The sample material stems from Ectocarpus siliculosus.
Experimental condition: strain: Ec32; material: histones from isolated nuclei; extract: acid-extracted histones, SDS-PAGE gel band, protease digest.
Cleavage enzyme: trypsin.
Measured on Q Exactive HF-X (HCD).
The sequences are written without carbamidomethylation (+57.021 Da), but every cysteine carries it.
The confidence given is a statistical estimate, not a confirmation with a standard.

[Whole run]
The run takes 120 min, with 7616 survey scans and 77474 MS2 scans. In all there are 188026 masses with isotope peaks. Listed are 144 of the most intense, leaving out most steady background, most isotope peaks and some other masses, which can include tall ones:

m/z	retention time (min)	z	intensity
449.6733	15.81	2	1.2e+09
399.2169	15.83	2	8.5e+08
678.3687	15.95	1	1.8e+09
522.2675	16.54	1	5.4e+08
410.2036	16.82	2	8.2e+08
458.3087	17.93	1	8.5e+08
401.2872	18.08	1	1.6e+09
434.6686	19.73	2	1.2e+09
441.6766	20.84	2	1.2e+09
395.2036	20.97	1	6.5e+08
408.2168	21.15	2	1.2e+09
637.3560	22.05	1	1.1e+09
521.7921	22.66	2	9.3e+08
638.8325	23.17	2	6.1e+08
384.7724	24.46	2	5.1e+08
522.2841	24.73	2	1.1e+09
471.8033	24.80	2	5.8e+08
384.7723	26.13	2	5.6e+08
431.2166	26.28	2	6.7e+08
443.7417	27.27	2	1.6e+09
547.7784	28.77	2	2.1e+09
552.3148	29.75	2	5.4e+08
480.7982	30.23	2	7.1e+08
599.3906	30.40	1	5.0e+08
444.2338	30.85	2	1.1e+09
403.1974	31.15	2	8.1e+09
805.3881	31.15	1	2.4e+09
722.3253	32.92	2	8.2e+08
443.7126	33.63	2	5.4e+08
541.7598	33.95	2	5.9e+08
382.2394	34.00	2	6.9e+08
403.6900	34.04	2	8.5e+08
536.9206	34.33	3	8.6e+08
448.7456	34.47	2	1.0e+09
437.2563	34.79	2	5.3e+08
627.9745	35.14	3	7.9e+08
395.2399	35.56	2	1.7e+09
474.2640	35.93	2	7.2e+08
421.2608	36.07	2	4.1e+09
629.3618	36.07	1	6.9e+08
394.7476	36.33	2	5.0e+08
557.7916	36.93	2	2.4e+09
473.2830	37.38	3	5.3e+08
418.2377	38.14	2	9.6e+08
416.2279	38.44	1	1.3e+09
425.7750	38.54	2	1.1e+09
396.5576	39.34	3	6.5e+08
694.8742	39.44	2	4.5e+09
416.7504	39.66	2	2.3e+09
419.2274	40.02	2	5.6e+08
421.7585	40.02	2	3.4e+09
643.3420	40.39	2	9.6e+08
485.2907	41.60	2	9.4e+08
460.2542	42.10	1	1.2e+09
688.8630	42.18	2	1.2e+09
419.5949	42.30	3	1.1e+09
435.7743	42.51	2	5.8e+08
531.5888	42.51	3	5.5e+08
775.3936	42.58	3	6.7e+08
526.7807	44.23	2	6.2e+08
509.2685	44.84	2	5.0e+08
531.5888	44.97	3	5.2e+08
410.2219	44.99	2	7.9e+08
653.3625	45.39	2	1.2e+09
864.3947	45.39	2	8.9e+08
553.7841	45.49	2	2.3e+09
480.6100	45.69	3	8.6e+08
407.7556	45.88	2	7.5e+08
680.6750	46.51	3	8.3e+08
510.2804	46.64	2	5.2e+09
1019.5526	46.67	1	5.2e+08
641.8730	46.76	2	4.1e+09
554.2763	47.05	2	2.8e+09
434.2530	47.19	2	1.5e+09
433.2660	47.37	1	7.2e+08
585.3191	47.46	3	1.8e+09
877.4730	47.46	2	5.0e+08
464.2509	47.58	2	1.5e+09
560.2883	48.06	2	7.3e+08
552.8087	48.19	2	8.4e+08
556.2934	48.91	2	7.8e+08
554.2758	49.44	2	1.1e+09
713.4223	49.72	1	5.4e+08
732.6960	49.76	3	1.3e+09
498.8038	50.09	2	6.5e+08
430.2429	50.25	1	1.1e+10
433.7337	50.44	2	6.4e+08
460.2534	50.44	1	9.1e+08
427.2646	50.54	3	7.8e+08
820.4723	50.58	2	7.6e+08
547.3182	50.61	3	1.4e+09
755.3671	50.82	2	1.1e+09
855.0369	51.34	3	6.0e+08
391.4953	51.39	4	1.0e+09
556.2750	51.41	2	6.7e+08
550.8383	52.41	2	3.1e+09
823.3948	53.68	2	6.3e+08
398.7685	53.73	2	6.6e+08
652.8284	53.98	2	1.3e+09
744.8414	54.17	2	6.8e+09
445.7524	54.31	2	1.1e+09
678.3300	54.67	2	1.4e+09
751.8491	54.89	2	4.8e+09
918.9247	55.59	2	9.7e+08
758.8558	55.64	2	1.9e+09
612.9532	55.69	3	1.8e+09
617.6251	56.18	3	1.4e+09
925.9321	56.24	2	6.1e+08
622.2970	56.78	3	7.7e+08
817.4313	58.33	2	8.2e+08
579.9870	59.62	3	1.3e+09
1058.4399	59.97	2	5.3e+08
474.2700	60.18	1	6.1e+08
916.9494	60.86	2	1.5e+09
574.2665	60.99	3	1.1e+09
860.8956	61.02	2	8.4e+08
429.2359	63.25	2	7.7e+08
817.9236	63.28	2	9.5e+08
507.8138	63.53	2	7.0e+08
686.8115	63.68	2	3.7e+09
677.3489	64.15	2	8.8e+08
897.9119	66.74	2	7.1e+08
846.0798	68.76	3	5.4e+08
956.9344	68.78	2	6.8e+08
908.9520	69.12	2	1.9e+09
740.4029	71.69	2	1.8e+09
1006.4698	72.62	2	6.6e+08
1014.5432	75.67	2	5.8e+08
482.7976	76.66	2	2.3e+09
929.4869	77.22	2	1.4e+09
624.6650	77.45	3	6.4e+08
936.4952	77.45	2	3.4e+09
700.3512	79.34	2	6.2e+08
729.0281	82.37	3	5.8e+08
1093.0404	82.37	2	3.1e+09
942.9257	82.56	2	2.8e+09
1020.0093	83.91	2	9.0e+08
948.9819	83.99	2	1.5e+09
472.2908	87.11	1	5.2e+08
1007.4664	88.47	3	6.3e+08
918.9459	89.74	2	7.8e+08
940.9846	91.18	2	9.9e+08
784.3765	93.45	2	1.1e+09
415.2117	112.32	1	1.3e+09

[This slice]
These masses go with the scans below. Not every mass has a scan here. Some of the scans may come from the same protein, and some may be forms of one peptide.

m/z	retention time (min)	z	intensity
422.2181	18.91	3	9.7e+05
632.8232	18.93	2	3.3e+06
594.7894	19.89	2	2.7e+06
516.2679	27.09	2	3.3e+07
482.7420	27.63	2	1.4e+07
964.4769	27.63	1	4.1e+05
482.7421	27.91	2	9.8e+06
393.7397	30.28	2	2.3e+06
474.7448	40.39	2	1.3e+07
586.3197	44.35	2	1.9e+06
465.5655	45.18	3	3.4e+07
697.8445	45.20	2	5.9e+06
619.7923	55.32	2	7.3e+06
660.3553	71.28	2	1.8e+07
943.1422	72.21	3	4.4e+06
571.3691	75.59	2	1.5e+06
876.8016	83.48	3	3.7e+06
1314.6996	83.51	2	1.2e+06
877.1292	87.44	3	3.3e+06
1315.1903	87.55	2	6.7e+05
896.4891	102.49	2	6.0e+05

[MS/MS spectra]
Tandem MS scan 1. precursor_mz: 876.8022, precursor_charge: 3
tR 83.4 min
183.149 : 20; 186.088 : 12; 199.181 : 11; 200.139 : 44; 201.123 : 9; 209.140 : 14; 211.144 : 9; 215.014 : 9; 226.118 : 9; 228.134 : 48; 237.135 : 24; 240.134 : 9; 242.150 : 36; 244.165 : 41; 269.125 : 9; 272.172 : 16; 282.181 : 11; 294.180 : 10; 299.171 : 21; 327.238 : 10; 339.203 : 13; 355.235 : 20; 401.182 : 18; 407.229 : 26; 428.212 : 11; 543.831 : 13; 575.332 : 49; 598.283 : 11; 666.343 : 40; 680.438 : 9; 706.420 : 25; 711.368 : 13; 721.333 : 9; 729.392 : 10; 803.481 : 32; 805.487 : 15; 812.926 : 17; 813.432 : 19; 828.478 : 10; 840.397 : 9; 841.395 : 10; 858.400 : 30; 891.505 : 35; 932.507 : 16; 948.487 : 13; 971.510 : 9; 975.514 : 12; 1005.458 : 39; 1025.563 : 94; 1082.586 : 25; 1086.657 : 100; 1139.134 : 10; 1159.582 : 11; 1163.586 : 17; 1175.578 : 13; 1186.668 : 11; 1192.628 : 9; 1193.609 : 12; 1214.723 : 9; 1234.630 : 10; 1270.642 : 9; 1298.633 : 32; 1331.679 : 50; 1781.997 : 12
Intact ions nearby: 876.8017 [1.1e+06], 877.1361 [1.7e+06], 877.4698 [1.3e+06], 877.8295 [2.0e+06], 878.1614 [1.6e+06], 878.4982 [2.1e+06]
Proposed peptides:
* NLAETSIELNGSGQQPIAVSVLYPK (0.90)
Protein: PsbP C-terminal domain-containing protein (Esi_0038_0085, D8LLZ3)
Peak identities: a2 at 200.139; b2 at 228.134; y2 at 244.165; internal PIA at 282.181; b3 at 299.171; internal QPI at 339.203; y3 at 407.229; b4 at 428.212; y10^2 at 543.831; b6-H2O at 598.283; y6 at 706.420; b7-H2O at 711.368; y7 at 805.487; b8-NH3 at 841.395; b9 at 971.510; y10 at 1086.657; y23-NH3^2 at 1192.628; y11 at 1214.723

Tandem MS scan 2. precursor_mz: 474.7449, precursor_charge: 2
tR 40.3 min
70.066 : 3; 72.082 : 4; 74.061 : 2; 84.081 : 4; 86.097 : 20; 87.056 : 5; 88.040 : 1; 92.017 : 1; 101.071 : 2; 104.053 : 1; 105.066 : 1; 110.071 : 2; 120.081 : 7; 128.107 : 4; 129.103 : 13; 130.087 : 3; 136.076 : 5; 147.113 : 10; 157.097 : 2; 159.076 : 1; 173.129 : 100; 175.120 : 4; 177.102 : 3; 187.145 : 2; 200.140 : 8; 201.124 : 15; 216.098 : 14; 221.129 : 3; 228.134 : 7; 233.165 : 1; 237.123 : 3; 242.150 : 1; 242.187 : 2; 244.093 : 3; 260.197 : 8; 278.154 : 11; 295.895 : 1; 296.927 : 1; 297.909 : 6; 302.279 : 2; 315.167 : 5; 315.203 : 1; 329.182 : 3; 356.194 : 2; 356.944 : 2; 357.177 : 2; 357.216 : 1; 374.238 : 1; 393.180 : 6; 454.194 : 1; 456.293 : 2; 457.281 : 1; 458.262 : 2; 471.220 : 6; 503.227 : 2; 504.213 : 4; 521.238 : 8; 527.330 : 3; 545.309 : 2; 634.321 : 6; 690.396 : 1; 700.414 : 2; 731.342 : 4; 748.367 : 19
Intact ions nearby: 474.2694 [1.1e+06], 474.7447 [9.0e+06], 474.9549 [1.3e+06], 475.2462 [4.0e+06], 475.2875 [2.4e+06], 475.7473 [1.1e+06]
Proposed peptides:
* SINIQDMK (0.99)
Protein: PsbP C-terminal domain-containing protein (Esi_0038_0085, D8LLZ3)
Peak identities: immonium K-NH3 at 84.081; immonium L/I at 86.097; immonium N at 87.056; immonium D at 88.040; immonium Q at 101.071; immonium M at 104.053; y1-H2O at 129.103; y1-NH3 at 130.087; y1 at 147.113; a2 at 173.129; internal IN-CO at 200.140; b2 at 201.124; internal QD-CO at 216.098; internal IN at 228.134; internal IQ at 242.150; internal QD at 244.093; y2 at 278.154; b3 at 315.167; internal NIQ at 356.194; internal IQD at 357.177; y3 at 393.180; internal NIQD at 471.220; y4-H2O at 503.227; y4-NH3 at 504.213; y4 at 521.238; y5 at 634.321; y6-NH3 at 731.342; y6 at 748.367

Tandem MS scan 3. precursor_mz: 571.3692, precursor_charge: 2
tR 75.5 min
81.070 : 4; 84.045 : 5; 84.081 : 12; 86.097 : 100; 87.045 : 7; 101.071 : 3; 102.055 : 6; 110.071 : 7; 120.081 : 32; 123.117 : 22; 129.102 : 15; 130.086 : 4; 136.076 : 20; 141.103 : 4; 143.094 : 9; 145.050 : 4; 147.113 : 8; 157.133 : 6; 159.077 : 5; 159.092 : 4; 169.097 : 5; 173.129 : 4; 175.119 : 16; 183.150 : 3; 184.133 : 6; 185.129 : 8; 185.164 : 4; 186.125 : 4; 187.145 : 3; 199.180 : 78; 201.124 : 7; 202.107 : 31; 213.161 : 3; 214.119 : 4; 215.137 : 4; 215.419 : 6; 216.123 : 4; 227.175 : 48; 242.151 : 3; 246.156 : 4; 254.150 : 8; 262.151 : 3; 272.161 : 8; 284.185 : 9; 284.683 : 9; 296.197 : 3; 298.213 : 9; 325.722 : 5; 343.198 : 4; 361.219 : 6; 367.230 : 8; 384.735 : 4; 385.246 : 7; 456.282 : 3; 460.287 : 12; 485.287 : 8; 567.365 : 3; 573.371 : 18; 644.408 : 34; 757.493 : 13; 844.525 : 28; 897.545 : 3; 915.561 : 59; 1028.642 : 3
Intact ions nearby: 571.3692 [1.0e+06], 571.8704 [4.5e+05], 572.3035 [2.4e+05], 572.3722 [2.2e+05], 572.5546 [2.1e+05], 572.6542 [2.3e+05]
Proposed peptides:
* LLASLALVVSR (0.99)
Protein: Small ribosomal subunit protein bS20c (rps20, D1J786)
Peak identities: immonium L/I at 86.097; internal LA-CO at 157.133; internal AS at 159.077; internal SL-CO at 173.129; y1 at 175.119; internal LA at 185.129; internal LV-CO at 185.164; a2 at 199.180; internal SL at 201.124; internal LV at 213.161; b2 at 227.175; internal LAS-H2O at 254.150; y2 at 262.151; internal LAS at 272.161; b3 at 298.213; internal ASLA at 343.198; y3 at 361.219; b4-H2O at 367.230; b4 at 385.246; y4 at 460.287; y5 at 573.371; y6 at 644.408; y7 at 757.493; y8 at 844.525; y9-H2O at 897.545; y9 at 915.561; y10 at 1028.642

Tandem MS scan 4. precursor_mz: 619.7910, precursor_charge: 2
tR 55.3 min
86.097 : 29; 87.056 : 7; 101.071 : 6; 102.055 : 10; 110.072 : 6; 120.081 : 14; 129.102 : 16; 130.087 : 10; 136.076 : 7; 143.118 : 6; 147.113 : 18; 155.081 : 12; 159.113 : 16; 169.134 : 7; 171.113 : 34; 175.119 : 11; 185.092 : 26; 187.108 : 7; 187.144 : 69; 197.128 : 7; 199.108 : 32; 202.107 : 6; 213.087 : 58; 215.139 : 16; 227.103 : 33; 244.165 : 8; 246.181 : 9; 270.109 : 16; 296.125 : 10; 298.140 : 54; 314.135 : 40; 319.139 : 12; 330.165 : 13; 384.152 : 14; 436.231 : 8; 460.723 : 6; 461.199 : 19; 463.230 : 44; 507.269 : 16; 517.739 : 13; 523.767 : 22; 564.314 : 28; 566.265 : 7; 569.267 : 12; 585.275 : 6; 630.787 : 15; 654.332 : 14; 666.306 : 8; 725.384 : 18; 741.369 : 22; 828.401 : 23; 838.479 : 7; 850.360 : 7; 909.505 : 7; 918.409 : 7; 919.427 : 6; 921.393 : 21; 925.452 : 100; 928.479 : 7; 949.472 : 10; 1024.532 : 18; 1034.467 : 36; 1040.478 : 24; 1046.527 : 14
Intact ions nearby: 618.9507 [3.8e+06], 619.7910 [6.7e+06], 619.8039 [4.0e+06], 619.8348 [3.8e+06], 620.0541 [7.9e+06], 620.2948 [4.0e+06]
Proposed peptides:
* TPDPSSFAFNR (0.99)
Protein: PsbP C-terminal domain-containing protein (Esi_0038_0085, D8LLZ3)
Peak identities: immonium N at 87.056; immonium F at 120.081; a2 at 171.113; y1 at 175.119; b2 at 199.108; b3-H2O at 296.125; b3 at 314.135; y3 at 436.231; y8^2 at 463.230; y4 at 507.269; y10^2 at 569.267; y5 at 654.332; y6 at 741.369; y7 at 828.401; y8 at 925.452; y9 at 1040.478
Probably mixed in: SVEMHHEALPEAVPGDNVGFNVK (4+), giving y1 at 147.113; b2 at 187.108; y2 at 246.181; y5 at 564.314; b8 at 921.393; y9 at 949.472; b9 at 1034.467; y10 at 1046.527

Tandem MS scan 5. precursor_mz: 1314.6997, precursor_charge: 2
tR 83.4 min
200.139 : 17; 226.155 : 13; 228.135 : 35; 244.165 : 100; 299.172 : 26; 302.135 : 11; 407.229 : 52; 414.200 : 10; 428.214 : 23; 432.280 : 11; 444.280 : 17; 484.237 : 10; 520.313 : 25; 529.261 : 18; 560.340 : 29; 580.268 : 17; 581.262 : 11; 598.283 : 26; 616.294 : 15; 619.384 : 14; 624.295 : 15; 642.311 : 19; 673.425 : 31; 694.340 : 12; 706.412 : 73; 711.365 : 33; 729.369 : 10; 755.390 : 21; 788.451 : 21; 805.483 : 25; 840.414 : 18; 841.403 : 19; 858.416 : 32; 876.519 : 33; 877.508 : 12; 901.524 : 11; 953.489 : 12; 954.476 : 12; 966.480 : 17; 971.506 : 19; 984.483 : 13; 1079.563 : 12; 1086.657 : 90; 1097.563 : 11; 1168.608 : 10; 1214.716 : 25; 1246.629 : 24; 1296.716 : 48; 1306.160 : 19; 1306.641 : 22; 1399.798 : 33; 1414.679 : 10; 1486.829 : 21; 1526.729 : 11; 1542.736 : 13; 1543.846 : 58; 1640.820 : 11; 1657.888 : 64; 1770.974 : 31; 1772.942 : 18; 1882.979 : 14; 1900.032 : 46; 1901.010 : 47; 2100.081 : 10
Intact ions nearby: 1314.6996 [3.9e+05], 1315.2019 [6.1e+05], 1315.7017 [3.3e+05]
Same neutral mass as scan 1, in a different charge state and at about the same time. Recurring here: scan 1's b4, b9, y2, y3, y6, y7, y10 and y11.
Proposed peptides:
* NLAETSIELNGSGQQPIAVSVLYPK (0.99)
Protein: PsbP C-terminal domain-containing protein (Esi_0038_0085, D8LLZ3)
Peak identities: a2 at 200.139; y2-H2O at 226.155; b2 at 228.135; y2 at 244.165; b3 at 299.172; internal AET at 302.135; y3 at 407.229; internal ELNG at 414.200; b4 at 428.214; y4 at 520.313; b5 at 529.261; b6-H2O at 598.283; b6 at 616.294; y5 at 619.384; y6 at 706.412; b7-H2O at 711.365; y7-NH3 at 788.451; y7 at 805.483; b8-H2O at 840.414; b8 at 858.416; y8 at 876.519; b9-H2O at 953.489; b9-NH3 at 954.476; b9 at 971.506; y10 at 1086.657; y11 at 1214.716; y13 at 1399.798; b14 at 1414.679; y14 at 1486.829; b15 at 1542.736; y15 at 1543.846; y16 at 1657.888; y17 at 1770.974; y18-NH3 at 1882.979; y18 at 1900.032

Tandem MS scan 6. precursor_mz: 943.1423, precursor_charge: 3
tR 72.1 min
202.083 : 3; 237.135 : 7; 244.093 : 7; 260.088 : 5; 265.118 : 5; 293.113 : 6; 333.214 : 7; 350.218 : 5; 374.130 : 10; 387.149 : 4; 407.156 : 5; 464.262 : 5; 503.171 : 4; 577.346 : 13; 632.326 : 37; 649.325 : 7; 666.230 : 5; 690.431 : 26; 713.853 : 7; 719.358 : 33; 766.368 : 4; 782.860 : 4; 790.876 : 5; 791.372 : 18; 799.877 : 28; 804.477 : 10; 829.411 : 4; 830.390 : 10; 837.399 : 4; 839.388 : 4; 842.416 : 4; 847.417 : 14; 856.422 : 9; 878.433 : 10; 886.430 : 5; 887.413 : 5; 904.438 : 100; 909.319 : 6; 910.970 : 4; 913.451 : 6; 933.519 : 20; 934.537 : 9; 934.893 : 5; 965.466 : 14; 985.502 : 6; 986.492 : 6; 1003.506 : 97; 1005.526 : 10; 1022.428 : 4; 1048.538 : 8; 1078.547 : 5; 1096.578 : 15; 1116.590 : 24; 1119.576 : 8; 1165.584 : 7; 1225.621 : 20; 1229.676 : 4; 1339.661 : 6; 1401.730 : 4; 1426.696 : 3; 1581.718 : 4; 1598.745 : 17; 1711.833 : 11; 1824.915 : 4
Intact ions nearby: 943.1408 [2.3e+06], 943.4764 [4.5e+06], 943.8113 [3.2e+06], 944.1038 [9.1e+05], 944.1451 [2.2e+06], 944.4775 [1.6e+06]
Proposed peptides:
* VHLNLINEYENSGDLIVGQSPSDSVK (0.99)
Protein: Small ribosomal subunit protein bS20c (rps20, D1J786)
Peak identities: internal NS at 202.083; b2 at 237.135; internal NE at 244.093; internal SGD at 260.088; internal EY-CO at 265.118; internal EY at 293.113; y3 at 333.214; b3 at 350.218; internal NSGD at 374.130; internal SPSD at 387.149; internal NEY at 407.156; b4 at 464.262; b5 at 577.346; y6 at 632.326; b6 at 690.431; b12^2 at 713.853; y7 at 719.358; b14-H2O^2 at 790.876; b14^2 at 799.877; b7 at 804.477; y8-H2O at 829.411; y8-NH3 at 830.390; y8 at 847.417; b15^2 at 856.422; y9-H2O at 886.430; y9-NH3 at 887.413; y9 at 904.438; b8 at 933.519; y10-H2O at 985.502; y10 at 1003.506; b9 at 1096.578; y11 at 1116.590; b10 at 1225.621; y12 at 1229.676; b11 at 1339.661; y14 at 1401.730; b12 at 1426.696; b14-NH3 at 1581.718; b14 at 1598.745; b15 at 1711.833; b16 at 1824.915

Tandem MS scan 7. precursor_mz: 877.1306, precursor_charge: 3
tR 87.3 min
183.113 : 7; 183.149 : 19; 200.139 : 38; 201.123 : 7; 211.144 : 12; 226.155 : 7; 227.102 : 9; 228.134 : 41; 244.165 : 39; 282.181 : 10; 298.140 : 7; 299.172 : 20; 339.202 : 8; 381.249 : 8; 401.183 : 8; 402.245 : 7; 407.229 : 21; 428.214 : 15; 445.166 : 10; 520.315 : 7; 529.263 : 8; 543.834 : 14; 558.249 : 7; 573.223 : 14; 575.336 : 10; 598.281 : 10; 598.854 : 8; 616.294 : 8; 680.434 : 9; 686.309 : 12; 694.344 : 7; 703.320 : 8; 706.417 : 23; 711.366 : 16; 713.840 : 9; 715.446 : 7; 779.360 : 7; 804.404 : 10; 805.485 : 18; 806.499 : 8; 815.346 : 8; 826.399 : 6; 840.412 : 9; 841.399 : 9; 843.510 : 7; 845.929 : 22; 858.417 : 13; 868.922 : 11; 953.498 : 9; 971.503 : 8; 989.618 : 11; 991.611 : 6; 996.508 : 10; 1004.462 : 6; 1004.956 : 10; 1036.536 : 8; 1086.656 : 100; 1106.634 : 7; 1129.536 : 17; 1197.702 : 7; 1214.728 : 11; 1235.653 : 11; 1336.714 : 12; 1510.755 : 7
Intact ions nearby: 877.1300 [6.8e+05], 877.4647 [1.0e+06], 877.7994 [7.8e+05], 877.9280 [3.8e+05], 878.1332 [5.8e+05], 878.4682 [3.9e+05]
Relative to scan 5, this peptide measures about 0.99 Da heavier. The peaks in common include that scan's b9, y2, y3, y4, y6, y7, y10 and y11.
Proposed peptides:
* NLAETSIELN[+0.9840]GSGQQPIAVSVLYPK (0.80)
* NLAETSIELNGSGQ[+0.9840]QPIAVSVLYPK (0.10)
These differ only in where the modification sits.
Protein: PsbP C-terminal domain-containing protein (Esi_0038_0085, D8LLZ3)
Peak identities (first sequence): internal SI-H2O at 183.113; internal PI-CO at 183.149; a2 at 200.139; internal SI at 201.123; internal PI at 211.144; y2-H2O at 226.155; b2 at 228.134; y2 at 244.165; internal PIA at 282.181; b3 at 299.172; internal QPI at 339.202; internal PIAV at 381.249; y3 at 407.229; b4 at 428.214; y4 at 520.315; b5 at 529.263; y10^2 at 543.834; b6-H2O at 598.281; y11-H2O^2 at 598.854; b6 at 616.294; y6 at 706.417; b7-H2O at 711.366; y7 at 805.485; b8-H2O at 840.412; b8-NH3 at 841.399; b8 at 858.417; b9-H2O at 953.498; b9 at 971.503; y10 at 1086.656; y11-NH3 at 1197.702; y11 at 1214.728

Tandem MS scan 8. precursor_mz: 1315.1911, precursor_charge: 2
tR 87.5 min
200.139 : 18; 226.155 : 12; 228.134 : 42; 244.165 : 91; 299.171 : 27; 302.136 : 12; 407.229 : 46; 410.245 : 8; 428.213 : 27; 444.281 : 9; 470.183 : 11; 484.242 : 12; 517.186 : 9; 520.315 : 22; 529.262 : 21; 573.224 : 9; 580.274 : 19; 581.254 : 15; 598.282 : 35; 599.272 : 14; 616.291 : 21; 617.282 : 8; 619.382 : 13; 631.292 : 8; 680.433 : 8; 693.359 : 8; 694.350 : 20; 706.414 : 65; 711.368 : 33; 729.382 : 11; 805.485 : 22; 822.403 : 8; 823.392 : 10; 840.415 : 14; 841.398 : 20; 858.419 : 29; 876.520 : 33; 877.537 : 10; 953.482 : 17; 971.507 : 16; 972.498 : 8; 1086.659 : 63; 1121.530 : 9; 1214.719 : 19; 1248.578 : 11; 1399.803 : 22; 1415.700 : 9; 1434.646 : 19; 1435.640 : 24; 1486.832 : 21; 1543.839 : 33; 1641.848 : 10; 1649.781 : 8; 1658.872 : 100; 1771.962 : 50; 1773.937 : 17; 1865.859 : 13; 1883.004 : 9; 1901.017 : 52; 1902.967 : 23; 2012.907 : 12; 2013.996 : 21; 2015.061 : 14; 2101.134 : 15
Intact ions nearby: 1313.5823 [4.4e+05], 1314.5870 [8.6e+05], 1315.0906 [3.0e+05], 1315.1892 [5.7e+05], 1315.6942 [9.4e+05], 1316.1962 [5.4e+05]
Against scan 5, the neutral mass is about 0.98 Da heavier. The peaks in common include scan 5's y6, y7, y8, y10, y11, y13, y14 and y15. Shifted by that mass: that scan's y16 to 1658.872, y17 to 1771.962, y18 to 1901.017.
Proposed peptides:
* NLAETSIELN[+0.9840]GSGQQPIAVSVLYPK (0.99)
Protein: PsbP C-terminal domain-containing protein (Esi_0038_0085, D8LLZ3)
Peak identities: a2 at 200.139; y2-H2O at 226.155; b2 at 228.134; y2 at 244.165; b3 at 299.171; internal AET at 302.136; y3 at 407.229; b4 at 428.213; y4 at 520.315; b5 at 529.262; b6-H2O at 598.282; b6-NH3 at 599.272; b6 at 616.291; y5 at 619.382; y6 at 706.414; b7-H2O at 711.368; b7 at 729.382; y7 at 805.485; b8-H2O at 840.415; b8-NH3 at 841.398; b8 at 858.419; y8 at 876.520; b9-H2O at 953.482; b9 at 971.507; y10 at 1086.659; y11 at 1214.719; y13 at 1399.803; y14 at 1486.832; y15 at 1543.839; y16-NH3 at 1641.848; y16 at 1658.872; y17 at 1771.962; y18-H2O at 1883.004; y18 at 1901.017; y20 at 2101.134

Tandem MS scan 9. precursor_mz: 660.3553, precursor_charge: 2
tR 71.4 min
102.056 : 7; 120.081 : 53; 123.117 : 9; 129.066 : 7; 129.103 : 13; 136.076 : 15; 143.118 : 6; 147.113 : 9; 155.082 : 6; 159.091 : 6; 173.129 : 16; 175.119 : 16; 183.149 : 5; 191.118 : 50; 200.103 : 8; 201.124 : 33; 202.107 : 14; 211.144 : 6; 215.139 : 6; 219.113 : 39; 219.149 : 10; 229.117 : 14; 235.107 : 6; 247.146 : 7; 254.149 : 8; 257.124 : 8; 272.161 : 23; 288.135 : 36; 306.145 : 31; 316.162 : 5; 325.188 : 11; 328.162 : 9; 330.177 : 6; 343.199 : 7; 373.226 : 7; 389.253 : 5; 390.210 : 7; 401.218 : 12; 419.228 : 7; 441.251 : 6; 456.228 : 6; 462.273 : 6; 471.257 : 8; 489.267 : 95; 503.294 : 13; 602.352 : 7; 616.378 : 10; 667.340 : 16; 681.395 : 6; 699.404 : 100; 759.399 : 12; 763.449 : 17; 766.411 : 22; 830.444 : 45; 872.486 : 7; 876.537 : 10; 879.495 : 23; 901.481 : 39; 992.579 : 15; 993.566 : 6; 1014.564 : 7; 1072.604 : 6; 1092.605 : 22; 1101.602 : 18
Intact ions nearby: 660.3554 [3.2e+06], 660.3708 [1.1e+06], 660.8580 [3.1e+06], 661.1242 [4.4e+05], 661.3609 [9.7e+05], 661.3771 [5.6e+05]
Proposed peptides:
* AFSLAMPLPSGTK (0.99)
Protein: PsbP C-terminal domain-containing protein (Esi_0038_0085, D8LLZ3)
Peak identities: immonium F at 120.081; y1-H2O at 129.103; y1 at 147.113; internal SL-CO at 173.129; internal PL-CO at 183.149; a2 at 191.118; internal SL at 201.124; internal PL at 211.144; b2 at 219.113; internal FS at 235.107; internal SLA-H2O at 254.149; internal SLA at 272.161; b3-H2O at 288.135; b3 at 306.145; b4-H2O at 401.218; b4 at 419.228; y5-H2O at 471.257; y5 at 489.267; y6 at 602.352; y7-H2O at 681.395; y7 at 699.404; y8 at 830.444; y9 at 901.481; y10 at 1014.564; y11 at 1101.602

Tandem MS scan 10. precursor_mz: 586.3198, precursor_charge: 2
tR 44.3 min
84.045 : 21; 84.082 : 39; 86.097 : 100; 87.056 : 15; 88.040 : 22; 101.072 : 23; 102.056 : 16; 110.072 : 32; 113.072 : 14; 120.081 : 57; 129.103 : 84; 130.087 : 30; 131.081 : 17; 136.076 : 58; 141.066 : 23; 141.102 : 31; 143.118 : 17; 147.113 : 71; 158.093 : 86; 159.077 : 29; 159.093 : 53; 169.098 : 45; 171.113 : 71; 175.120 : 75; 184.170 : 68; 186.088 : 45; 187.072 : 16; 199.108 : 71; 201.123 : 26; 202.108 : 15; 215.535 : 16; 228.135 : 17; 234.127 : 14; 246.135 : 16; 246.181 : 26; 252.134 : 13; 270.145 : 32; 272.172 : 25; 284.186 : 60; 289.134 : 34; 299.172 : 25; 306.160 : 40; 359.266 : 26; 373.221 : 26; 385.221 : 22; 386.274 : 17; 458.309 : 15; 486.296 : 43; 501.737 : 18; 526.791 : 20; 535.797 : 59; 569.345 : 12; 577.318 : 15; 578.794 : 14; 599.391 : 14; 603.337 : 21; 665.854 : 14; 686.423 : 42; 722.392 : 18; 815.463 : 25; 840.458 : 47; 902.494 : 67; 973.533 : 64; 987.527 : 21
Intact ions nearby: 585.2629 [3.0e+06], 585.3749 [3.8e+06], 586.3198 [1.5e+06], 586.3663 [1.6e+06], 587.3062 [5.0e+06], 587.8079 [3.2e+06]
Proposed peptides:
* TPASESLLTPR (0.99)
Protein: Magnesium-protoporphyrin IX monomethyl ester [oxidative] cyclase (acsF, D1J762)
Peak identities: immonium E-H2O at 84.045; immonium L/I at 86.097; immonium E at 102.056; y1-NH3 at 158.093; a2 at 171.113; y1 at 175.120; b2 at 199.108; b3-H2O at 252.134; b3 at 270.145; y2 at 272.172; y3 at 373.221; y10-H2O^2 at 526.791; y10^2 at 535.797; parent-H2O^2 at 577.318; y5 at 599.391; y6 at 686.423; y7 at 815.463; y8 at 902.494; y9 at 973.533

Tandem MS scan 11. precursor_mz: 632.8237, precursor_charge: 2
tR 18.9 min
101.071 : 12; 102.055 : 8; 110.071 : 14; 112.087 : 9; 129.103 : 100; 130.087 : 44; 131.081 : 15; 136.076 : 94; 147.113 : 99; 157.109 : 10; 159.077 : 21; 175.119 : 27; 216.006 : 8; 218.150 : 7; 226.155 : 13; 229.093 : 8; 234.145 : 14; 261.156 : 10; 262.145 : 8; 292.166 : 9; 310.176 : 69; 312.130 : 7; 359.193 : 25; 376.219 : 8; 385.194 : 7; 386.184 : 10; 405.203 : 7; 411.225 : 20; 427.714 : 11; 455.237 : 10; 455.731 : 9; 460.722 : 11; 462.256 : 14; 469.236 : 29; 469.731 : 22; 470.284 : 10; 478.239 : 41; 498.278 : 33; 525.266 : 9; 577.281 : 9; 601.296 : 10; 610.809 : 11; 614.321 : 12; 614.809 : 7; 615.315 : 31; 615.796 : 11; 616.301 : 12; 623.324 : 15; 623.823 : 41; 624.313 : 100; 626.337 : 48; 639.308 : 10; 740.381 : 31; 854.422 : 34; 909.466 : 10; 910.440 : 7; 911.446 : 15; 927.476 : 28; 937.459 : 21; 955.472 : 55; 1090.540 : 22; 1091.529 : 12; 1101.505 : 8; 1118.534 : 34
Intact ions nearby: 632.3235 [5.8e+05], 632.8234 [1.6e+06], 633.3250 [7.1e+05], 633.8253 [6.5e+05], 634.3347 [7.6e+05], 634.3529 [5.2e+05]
Proposed peptides:
* RNNIQNNTYK (0.99)
Protein: Small ribosomal subunit protein bS20c (rps20, D1J786)
Peak identities: immonium Q at 101.071; immonium R-NH3 at 112.087; y1-H2O at 129.103; y1-NH3 at 130.087; immonium Y at 136.076; y1 at 147.113; internal NN at 229.093; y2-H2O at 292.166; y2 at 310.176; b3 at 385.194; y3 at 411.225; b7^2 at 427.714; b8-H2O^2 at 469.236; a4 at 470.284; b8^2 at 478.239; b4 at 498.278; y4 at 525.266; parent-H2O^2 at 623.823; parent-NH3^2 at 624.313; b5 at 626.337; y5 at 639.308; b6 at 740.381; b7 at 854.422; a8 at 927.476; b8-H2O at 937.459; b8 at 955.472; a9 at 1090.540; b9-NH3 at 1101.505; b9 at 1118.534

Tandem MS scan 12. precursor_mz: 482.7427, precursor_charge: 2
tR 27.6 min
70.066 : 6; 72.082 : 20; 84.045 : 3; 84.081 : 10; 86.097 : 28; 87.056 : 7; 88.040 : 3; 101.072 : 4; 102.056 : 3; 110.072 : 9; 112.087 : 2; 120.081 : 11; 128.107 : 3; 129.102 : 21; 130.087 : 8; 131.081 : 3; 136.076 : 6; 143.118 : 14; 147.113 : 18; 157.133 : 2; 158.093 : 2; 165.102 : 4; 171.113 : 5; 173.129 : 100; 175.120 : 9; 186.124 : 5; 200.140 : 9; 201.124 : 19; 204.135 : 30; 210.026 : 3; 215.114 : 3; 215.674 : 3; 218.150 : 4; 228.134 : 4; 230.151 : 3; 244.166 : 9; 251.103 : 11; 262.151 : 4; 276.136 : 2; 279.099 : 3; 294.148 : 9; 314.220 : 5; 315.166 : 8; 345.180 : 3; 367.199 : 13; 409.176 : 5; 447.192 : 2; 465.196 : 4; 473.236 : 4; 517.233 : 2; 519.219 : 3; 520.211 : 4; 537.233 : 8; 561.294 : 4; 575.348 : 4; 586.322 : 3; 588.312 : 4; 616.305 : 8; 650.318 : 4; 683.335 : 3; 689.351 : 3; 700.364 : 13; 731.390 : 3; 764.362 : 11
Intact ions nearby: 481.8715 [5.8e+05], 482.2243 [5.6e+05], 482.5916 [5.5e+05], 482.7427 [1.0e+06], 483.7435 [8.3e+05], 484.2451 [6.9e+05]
Compared with scan 2, this peptide measures about 16.00 Da heavier. Recurring here: that scan's b2, b3 and y1. Shifted by that mass: that scan's y2 to 294.148, y3 to 409.176, y4 to 537.233, y5 to 650.318, y6 to 764.362.
Proposed peptides:
* SINIQDM[+15.9949]K (0.99)
Protein: PsbP C-terminal domain-containing protein (Esi_0038_0085, D8LLZ3)
Peak identities: immonium Q-NH3 at 84.045; immonium K-NH3 at 84.081; immonium L/I at 86.097; immonium N at 87.056; immonium D at 88.040; immonium Q at 101.072; y1-H2O at 129.102; y1-NH3 at 130.087; y1 at 147.113; a2 at 173.129; internal IN-CO at 200.140; b2 at 201.124; internal IN at 228.134; y2-CH4SO at 230.151; y2-H2O at 276.136; y2 at 294.148; b3 at 315.166; y3 at 409.176; y4-CH4SO at 473.236; y4-H2O at 519.219; y4-NH3 at 520.211; y4 at 537.233; y5-CH4SO at 586.322; y5 at 650.318; y6-CH4SO at 700.364; y6 at 764.362

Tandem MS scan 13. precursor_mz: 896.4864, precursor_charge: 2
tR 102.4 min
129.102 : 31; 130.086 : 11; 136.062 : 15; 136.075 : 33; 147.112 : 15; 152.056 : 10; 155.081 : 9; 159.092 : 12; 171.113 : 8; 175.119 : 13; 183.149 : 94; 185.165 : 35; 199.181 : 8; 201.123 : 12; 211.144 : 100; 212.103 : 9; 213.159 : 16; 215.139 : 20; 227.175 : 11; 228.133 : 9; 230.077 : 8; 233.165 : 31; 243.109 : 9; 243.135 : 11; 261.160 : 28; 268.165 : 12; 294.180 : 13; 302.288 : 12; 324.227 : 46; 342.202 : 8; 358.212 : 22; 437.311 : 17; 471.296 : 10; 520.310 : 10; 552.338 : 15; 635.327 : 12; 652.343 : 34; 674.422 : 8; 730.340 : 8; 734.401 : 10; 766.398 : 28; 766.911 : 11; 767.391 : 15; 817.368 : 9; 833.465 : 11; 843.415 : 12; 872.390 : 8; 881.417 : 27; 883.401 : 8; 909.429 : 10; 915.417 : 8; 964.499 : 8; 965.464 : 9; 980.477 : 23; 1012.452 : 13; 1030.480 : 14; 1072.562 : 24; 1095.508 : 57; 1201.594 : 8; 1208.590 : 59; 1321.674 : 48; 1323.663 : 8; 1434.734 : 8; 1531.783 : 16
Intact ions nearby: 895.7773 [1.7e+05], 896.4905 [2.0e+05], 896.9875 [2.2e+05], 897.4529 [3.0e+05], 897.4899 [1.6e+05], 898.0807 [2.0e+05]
Proposed peptides:
* LFPIILDVDNPNFFK (0.99)
Protein: Magnesium-protoporphyrin IX monomethyl ester [oxidative] cyclase (acsF, D1J762)
Peak identities: y1-H2O at 129.102; y1-NH3 at 130.086; y1 at 147.112; a2 at 233.165; b2 at 261.160; y2 at 294.180; internal PII at 324.227; internal ILD at 342.202; b3 at 358.212; internal PIIL at 437.311; b4 at 471.296; internal PIILD at 552.338; y5 at 652.343; y7 at 881.417; y8 at 980.477; y9 at 1095.508; y10 at 1208.590; y11 at 1321.674

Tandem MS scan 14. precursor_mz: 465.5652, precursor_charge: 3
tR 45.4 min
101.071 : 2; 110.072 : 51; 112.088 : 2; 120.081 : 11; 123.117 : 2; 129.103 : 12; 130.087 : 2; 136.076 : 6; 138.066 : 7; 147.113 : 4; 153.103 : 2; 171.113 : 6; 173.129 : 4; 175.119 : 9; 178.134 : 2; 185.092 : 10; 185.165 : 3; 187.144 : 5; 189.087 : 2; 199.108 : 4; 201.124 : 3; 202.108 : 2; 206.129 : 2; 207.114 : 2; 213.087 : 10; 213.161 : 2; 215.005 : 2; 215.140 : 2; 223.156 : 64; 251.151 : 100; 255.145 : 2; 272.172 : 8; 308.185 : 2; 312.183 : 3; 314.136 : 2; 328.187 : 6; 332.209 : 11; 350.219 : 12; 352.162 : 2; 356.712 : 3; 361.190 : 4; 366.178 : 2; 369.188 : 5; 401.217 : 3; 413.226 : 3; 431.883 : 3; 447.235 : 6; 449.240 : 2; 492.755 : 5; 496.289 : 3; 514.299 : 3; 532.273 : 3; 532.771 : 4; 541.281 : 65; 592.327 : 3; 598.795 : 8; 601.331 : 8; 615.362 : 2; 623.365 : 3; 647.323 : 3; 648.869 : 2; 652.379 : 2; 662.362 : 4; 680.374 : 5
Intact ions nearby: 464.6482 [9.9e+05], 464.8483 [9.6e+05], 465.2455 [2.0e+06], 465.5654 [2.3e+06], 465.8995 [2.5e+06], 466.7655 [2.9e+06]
Against scan 4, this peptide measures about 156.11 Da heavier. The peaks in common include scan 4's b2, b3 and y1. Shifted by that mass, divided by the ion's charge: scan 4's y3 to 592.327 (y4 here), y8^2 to 541.281 (y9^2 here), y10^2 to 647.323 (y11^2 here).
Proposed peptides:
* TPDPSSFAFNRR (0.99)
Protein: PsbP C-terminal domain-containing protein (Esi_0038_0085, D8LLZ3)
Peak identities: immonium R-NH3 at 112.088; immonium F at 120.081; a2 at 171.113; y1 at 175.119; b2 at 199.108; b3 at 314.136; y9^3 at 361.190; y11^3 at 431.883; y7^2 at 449.240; y8^2 at 492.755; y9-H2O^2 at 532.273; y9-NH3^2 at 532.771; y9^2 at 541.281; y4 at 592.327; y10^2 at 598.795; y11^2 at 647.323

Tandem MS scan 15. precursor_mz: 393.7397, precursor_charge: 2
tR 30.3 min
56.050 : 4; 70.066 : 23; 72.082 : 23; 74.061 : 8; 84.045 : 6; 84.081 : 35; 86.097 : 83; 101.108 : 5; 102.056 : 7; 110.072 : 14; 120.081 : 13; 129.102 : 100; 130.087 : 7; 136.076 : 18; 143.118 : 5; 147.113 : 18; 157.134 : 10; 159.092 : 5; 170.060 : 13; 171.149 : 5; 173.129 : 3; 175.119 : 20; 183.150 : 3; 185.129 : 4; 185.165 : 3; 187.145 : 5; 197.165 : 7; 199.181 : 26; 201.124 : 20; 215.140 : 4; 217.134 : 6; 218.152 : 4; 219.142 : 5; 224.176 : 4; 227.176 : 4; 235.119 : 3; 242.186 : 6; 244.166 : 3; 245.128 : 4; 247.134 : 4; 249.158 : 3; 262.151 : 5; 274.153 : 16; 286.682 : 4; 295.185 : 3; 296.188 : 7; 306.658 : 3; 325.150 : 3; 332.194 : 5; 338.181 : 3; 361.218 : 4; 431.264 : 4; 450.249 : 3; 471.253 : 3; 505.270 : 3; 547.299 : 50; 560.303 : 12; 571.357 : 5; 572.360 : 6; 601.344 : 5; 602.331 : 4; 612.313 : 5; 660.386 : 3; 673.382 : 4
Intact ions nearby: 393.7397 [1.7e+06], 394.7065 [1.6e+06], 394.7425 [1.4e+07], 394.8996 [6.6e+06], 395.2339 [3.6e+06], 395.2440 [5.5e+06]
Proposed peptides:
* LIDGLGAK (0.55)
Protein: glycerophosphodiester phosphodiesterase (Esi_0132_0008, D8LEK2), if the peptide is right
Peak identities: immonium K-NH3 at 84.081; immonium L/I at 86.097; immonium K at 101.108; y1-H2O at 129.102; y1-NH3 at 130.087; y1 at 147.113; a2 at 199.181; y2-NH3 at 201.124; y2 at 218.152; b2 at 227.176; y6 at 560.303; y7 at 673.382

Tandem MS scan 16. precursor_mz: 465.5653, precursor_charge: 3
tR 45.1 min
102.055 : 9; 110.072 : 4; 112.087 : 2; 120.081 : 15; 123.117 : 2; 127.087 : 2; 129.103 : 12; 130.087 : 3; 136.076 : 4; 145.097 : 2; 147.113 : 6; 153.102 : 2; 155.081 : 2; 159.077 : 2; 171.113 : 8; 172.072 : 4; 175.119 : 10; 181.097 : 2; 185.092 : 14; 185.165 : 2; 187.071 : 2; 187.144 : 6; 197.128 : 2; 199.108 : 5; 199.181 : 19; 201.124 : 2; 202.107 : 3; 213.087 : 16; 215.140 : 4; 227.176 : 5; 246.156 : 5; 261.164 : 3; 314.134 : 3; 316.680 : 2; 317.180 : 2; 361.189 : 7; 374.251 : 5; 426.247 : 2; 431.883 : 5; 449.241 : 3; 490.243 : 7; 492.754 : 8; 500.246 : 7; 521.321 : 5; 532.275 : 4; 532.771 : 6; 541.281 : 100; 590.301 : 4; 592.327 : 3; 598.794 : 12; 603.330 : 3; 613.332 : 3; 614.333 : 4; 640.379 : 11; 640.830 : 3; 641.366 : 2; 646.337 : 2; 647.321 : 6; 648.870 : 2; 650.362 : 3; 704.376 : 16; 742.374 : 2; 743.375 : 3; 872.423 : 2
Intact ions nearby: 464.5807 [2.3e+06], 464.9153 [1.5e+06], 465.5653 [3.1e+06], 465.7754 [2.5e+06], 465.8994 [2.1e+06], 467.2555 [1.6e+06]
Same precursor as scan 14 and at about the same time. Recurring here: that scan's y4, y7^2, y8^2, y9^2, y9^3, y10^2, y11^2 and y11^3.
Proposed peptides:
* TPDPSSFAFNRR (0.99)
Protein: PsbP C-terminal domain-containing protein (Esi_0038_0085, D8LLZ3)
Peak identities: immonium R-NH3 at 112.087; immonium F at 120.081; a2 at 171.113; y1 at 175.119; b2-H2O at 181.097; internal PS at 185.092; b2 at 199.108; internal PD at 213.087; b3 at 314.134; y9^3 at 361.189; y11^3 at 431.883; y7^2 at 449.241; y8^2 at 492.754; y9-H2O^2 at 532.275; y9-NH3^2 at 532.771; y9^2 at 541.281; y4 at 592.327; y10^2 at 598.794; y5-NH3 at 646.337; y11^2 at 647.321
Probably mixed in: DRLDLEEFKAR (3+), giving y2 at 246.156; y3 at 374.251; b4 at 500.246; y4 at 521.321; b5 at 613.332; y5 at 650.362; b6 at 742.374

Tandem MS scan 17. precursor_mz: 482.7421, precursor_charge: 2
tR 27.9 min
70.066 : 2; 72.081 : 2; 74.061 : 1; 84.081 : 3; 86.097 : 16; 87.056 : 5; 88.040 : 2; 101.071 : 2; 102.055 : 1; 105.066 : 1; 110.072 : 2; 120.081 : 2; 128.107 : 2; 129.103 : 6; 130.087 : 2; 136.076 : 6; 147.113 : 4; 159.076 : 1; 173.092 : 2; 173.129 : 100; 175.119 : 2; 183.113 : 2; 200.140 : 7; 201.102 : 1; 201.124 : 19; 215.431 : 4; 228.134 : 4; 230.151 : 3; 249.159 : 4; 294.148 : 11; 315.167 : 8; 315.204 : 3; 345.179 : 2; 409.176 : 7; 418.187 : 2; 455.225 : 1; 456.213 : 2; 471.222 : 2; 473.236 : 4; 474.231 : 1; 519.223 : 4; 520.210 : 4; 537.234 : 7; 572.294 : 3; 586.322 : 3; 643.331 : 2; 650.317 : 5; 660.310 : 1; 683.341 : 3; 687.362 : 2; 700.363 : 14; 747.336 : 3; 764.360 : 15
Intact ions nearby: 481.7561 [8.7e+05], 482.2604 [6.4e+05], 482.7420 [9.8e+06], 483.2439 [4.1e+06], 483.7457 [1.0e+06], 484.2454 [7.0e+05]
The same precursor as scan 12 and at about the same time. The peaks in common include that scan's b2, b3, y1, y2, y3, y4, y5 and y6.
Proposed peptides:
* SINIQDM[+15.9949]K (0.99)
Protein: PsbP C-terminal domain-containing protein (Esi_0038_0085, D8LLZ3)
Peak identities: immonium K-NH3 at 84.081; immonium L/I at 86.097; immonium N at 87.056; immonium D at 88.040; immonium Q at 101.071; y1-H2O at 129.103; y1-NH3 at 130.087; y1 at 147.113; a2 at 173.129; b2-H2O at 183.113; internal IN-CO at 200.140; b2 at 201.124; internal IN at 228.134; y2-CH4SO at 230.151; y2 at 294.148; b3 at 315.167; y3-CH4SO at 345.179; y3 at 409.176; internal NIQD at 471.222; y4-CH4SO at 473.236; parent-NH3^2 at 474.231; y4-H2O at 519.223; y4-NH3 at 520.210; y4 at 537.234; y5-CH4SO at 586.322; y5 at 650.317; y6-CH4SO at 700.363; y6-NH3 at 747.336; y6 at 764.360

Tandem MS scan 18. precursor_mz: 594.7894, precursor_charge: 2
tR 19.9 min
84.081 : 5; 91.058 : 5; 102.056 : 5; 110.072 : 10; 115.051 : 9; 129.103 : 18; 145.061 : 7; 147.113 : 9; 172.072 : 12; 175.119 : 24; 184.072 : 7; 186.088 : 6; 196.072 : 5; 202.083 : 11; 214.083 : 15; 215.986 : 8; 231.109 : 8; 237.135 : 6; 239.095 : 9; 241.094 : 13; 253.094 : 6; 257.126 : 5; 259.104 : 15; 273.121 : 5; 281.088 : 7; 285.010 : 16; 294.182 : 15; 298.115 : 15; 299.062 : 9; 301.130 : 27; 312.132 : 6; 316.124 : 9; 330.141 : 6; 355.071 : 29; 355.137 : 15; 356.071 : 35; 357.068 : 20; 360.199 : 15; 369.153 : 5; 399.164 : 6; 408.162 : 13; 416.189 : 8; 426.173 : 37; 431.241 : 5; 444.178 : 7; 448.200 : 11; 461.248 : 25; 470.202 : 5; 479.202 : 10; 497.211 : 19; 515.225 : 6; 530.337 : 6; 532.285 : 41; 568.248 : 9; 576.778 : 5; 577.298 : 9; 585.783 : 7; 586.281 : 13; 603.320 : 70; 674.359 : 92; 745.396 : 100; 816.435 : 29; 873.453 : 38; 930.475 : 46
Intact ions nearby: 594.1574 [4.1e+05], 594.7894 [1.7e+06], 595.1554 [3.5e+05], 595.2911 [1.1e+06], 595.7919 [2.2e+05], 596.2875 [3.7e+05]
Proposed peptides:
* SGGGGGVAGERER (0.75)
Protein: Uncharacterized protein (Esi_0192_0005, D8LHF6), if the peptide is right
Peak identities: immonium E at 102.056; b2 at 145.061; internal GGG at 172.072; y1 at 175.119; b3-H2O at 184.072; b3 at 202.083; a4 at 231.109; b4-H2O at 241.094; b4 at 259.104; b5-H2O at 298.115; b5 at 316.124; b6-H2O at 355.137; parent-H2O^2 at 585.783; parent-NH3^2 at 586.281; y7 at 816.435; y8 at 873.453; y9 at 930.475

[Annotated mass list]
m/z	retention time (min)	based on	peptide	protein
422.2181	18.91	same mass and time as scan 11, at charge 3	RNNIQNNTYK	rps20
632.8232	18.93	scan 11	RNNIQNNTYK	rps20
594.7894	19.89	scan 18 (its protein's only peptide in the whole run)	SGGGGGVAGERER (uncertain)	Uncharacterized protein (D8LHF6), if the peptide is right (rests on one peptide)
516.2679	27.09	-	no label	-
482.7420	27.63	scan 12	SINIQDM[+15.9949]K	PsbP C-terminal domain-containing protein (D8LLZ3)
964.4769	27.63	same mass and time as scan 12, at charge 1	SINIQDM[+15.9949]K	PsbP C-terminal domain-containing protein (D8LLZ3)
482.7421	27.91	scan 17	SINIQDM[+15.9949]K	PsbP C-terminal domain-containing protein (D8LLZ3)
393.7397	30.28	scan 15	LIDGLGAK (uncertain)	glycerophosphodiester phosphodiesterase (D8LEK2), if the peptide is right
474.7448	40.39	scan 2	SINIQDMK	PsbP C-terminal domain-containing protein (D8LLZ3)
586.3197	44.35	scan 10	TPASESLLTPR	acsF
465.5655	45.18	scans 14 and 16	TPDPSSFAFNRR	PsbP C-terminal domain-containing protein (D8LLZ3)
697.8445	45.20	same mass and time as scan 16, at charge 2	TPDPSSFAFNRR	PsbP C-terminal domain-containing protein (D8LLZ3)
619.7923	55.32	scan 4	TPDPSSFAFNR	PsbP C-terminal domain-containing protein (D8LLZ3)
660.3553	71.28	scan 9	AFSLAMPLPSGTK	PsbP C-terminal domain-containing protein (D8LLZ3)
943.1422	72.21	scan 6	VHLNLINEYENSGDLIVGQSPSDSVK	rps20
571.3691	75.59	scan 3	LLASLALVVSR	rps20
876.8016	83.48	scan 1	NLAETSIELNGSGQQPIAVSVLYPK	PsbP C-terminal domain-containing protein (D8LLZ3)
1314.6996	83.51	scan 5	NLAETSIELNGSGQQPIAVSVLYPK	PsbP C-terminal domain-containing protein (D8LLZ3)
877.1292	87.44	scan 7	NLAETSIELN[+0.9840]GSGQQPIAVSVLYPK (site uncertain)	PsbP C-terminal domain-containing protein (D8LLZ3)
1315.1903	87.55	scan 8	NLAETSIELN[+0.9840]GSGQQPIAVSVLYPK	PsbP C-terminal domain-containing protein (D8LLZ3)
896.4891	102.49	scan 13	LFPIILDVDNPNFFK	acsF

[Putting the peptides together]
- Scans 1, 2, 4, 5, 7, 8, 9, 12, 14, 16 and 17: 5 peptides of PsbP C-terminal domain-containing protein (Esi_0038_0085, D8LLZ3). These scans cover residues 81-105, 116-123, 128-140 and 212-223 of its 223 residues.
- Scans 3, 6 and 11: 3 peptides of Small ribosomal subunit protein bS20c (rps20, D1J786). These scans cover residues 16-25, 34-59 and 62-72 of its 102 residues.
- Scans 10 and 13: 2 peptides of Magnesium-protoporphyrin IX monomethyl ester [oxidative] cyclase (acsF, D1J762). These scans cover residues 19-29 and 285-299 of its 365 residues.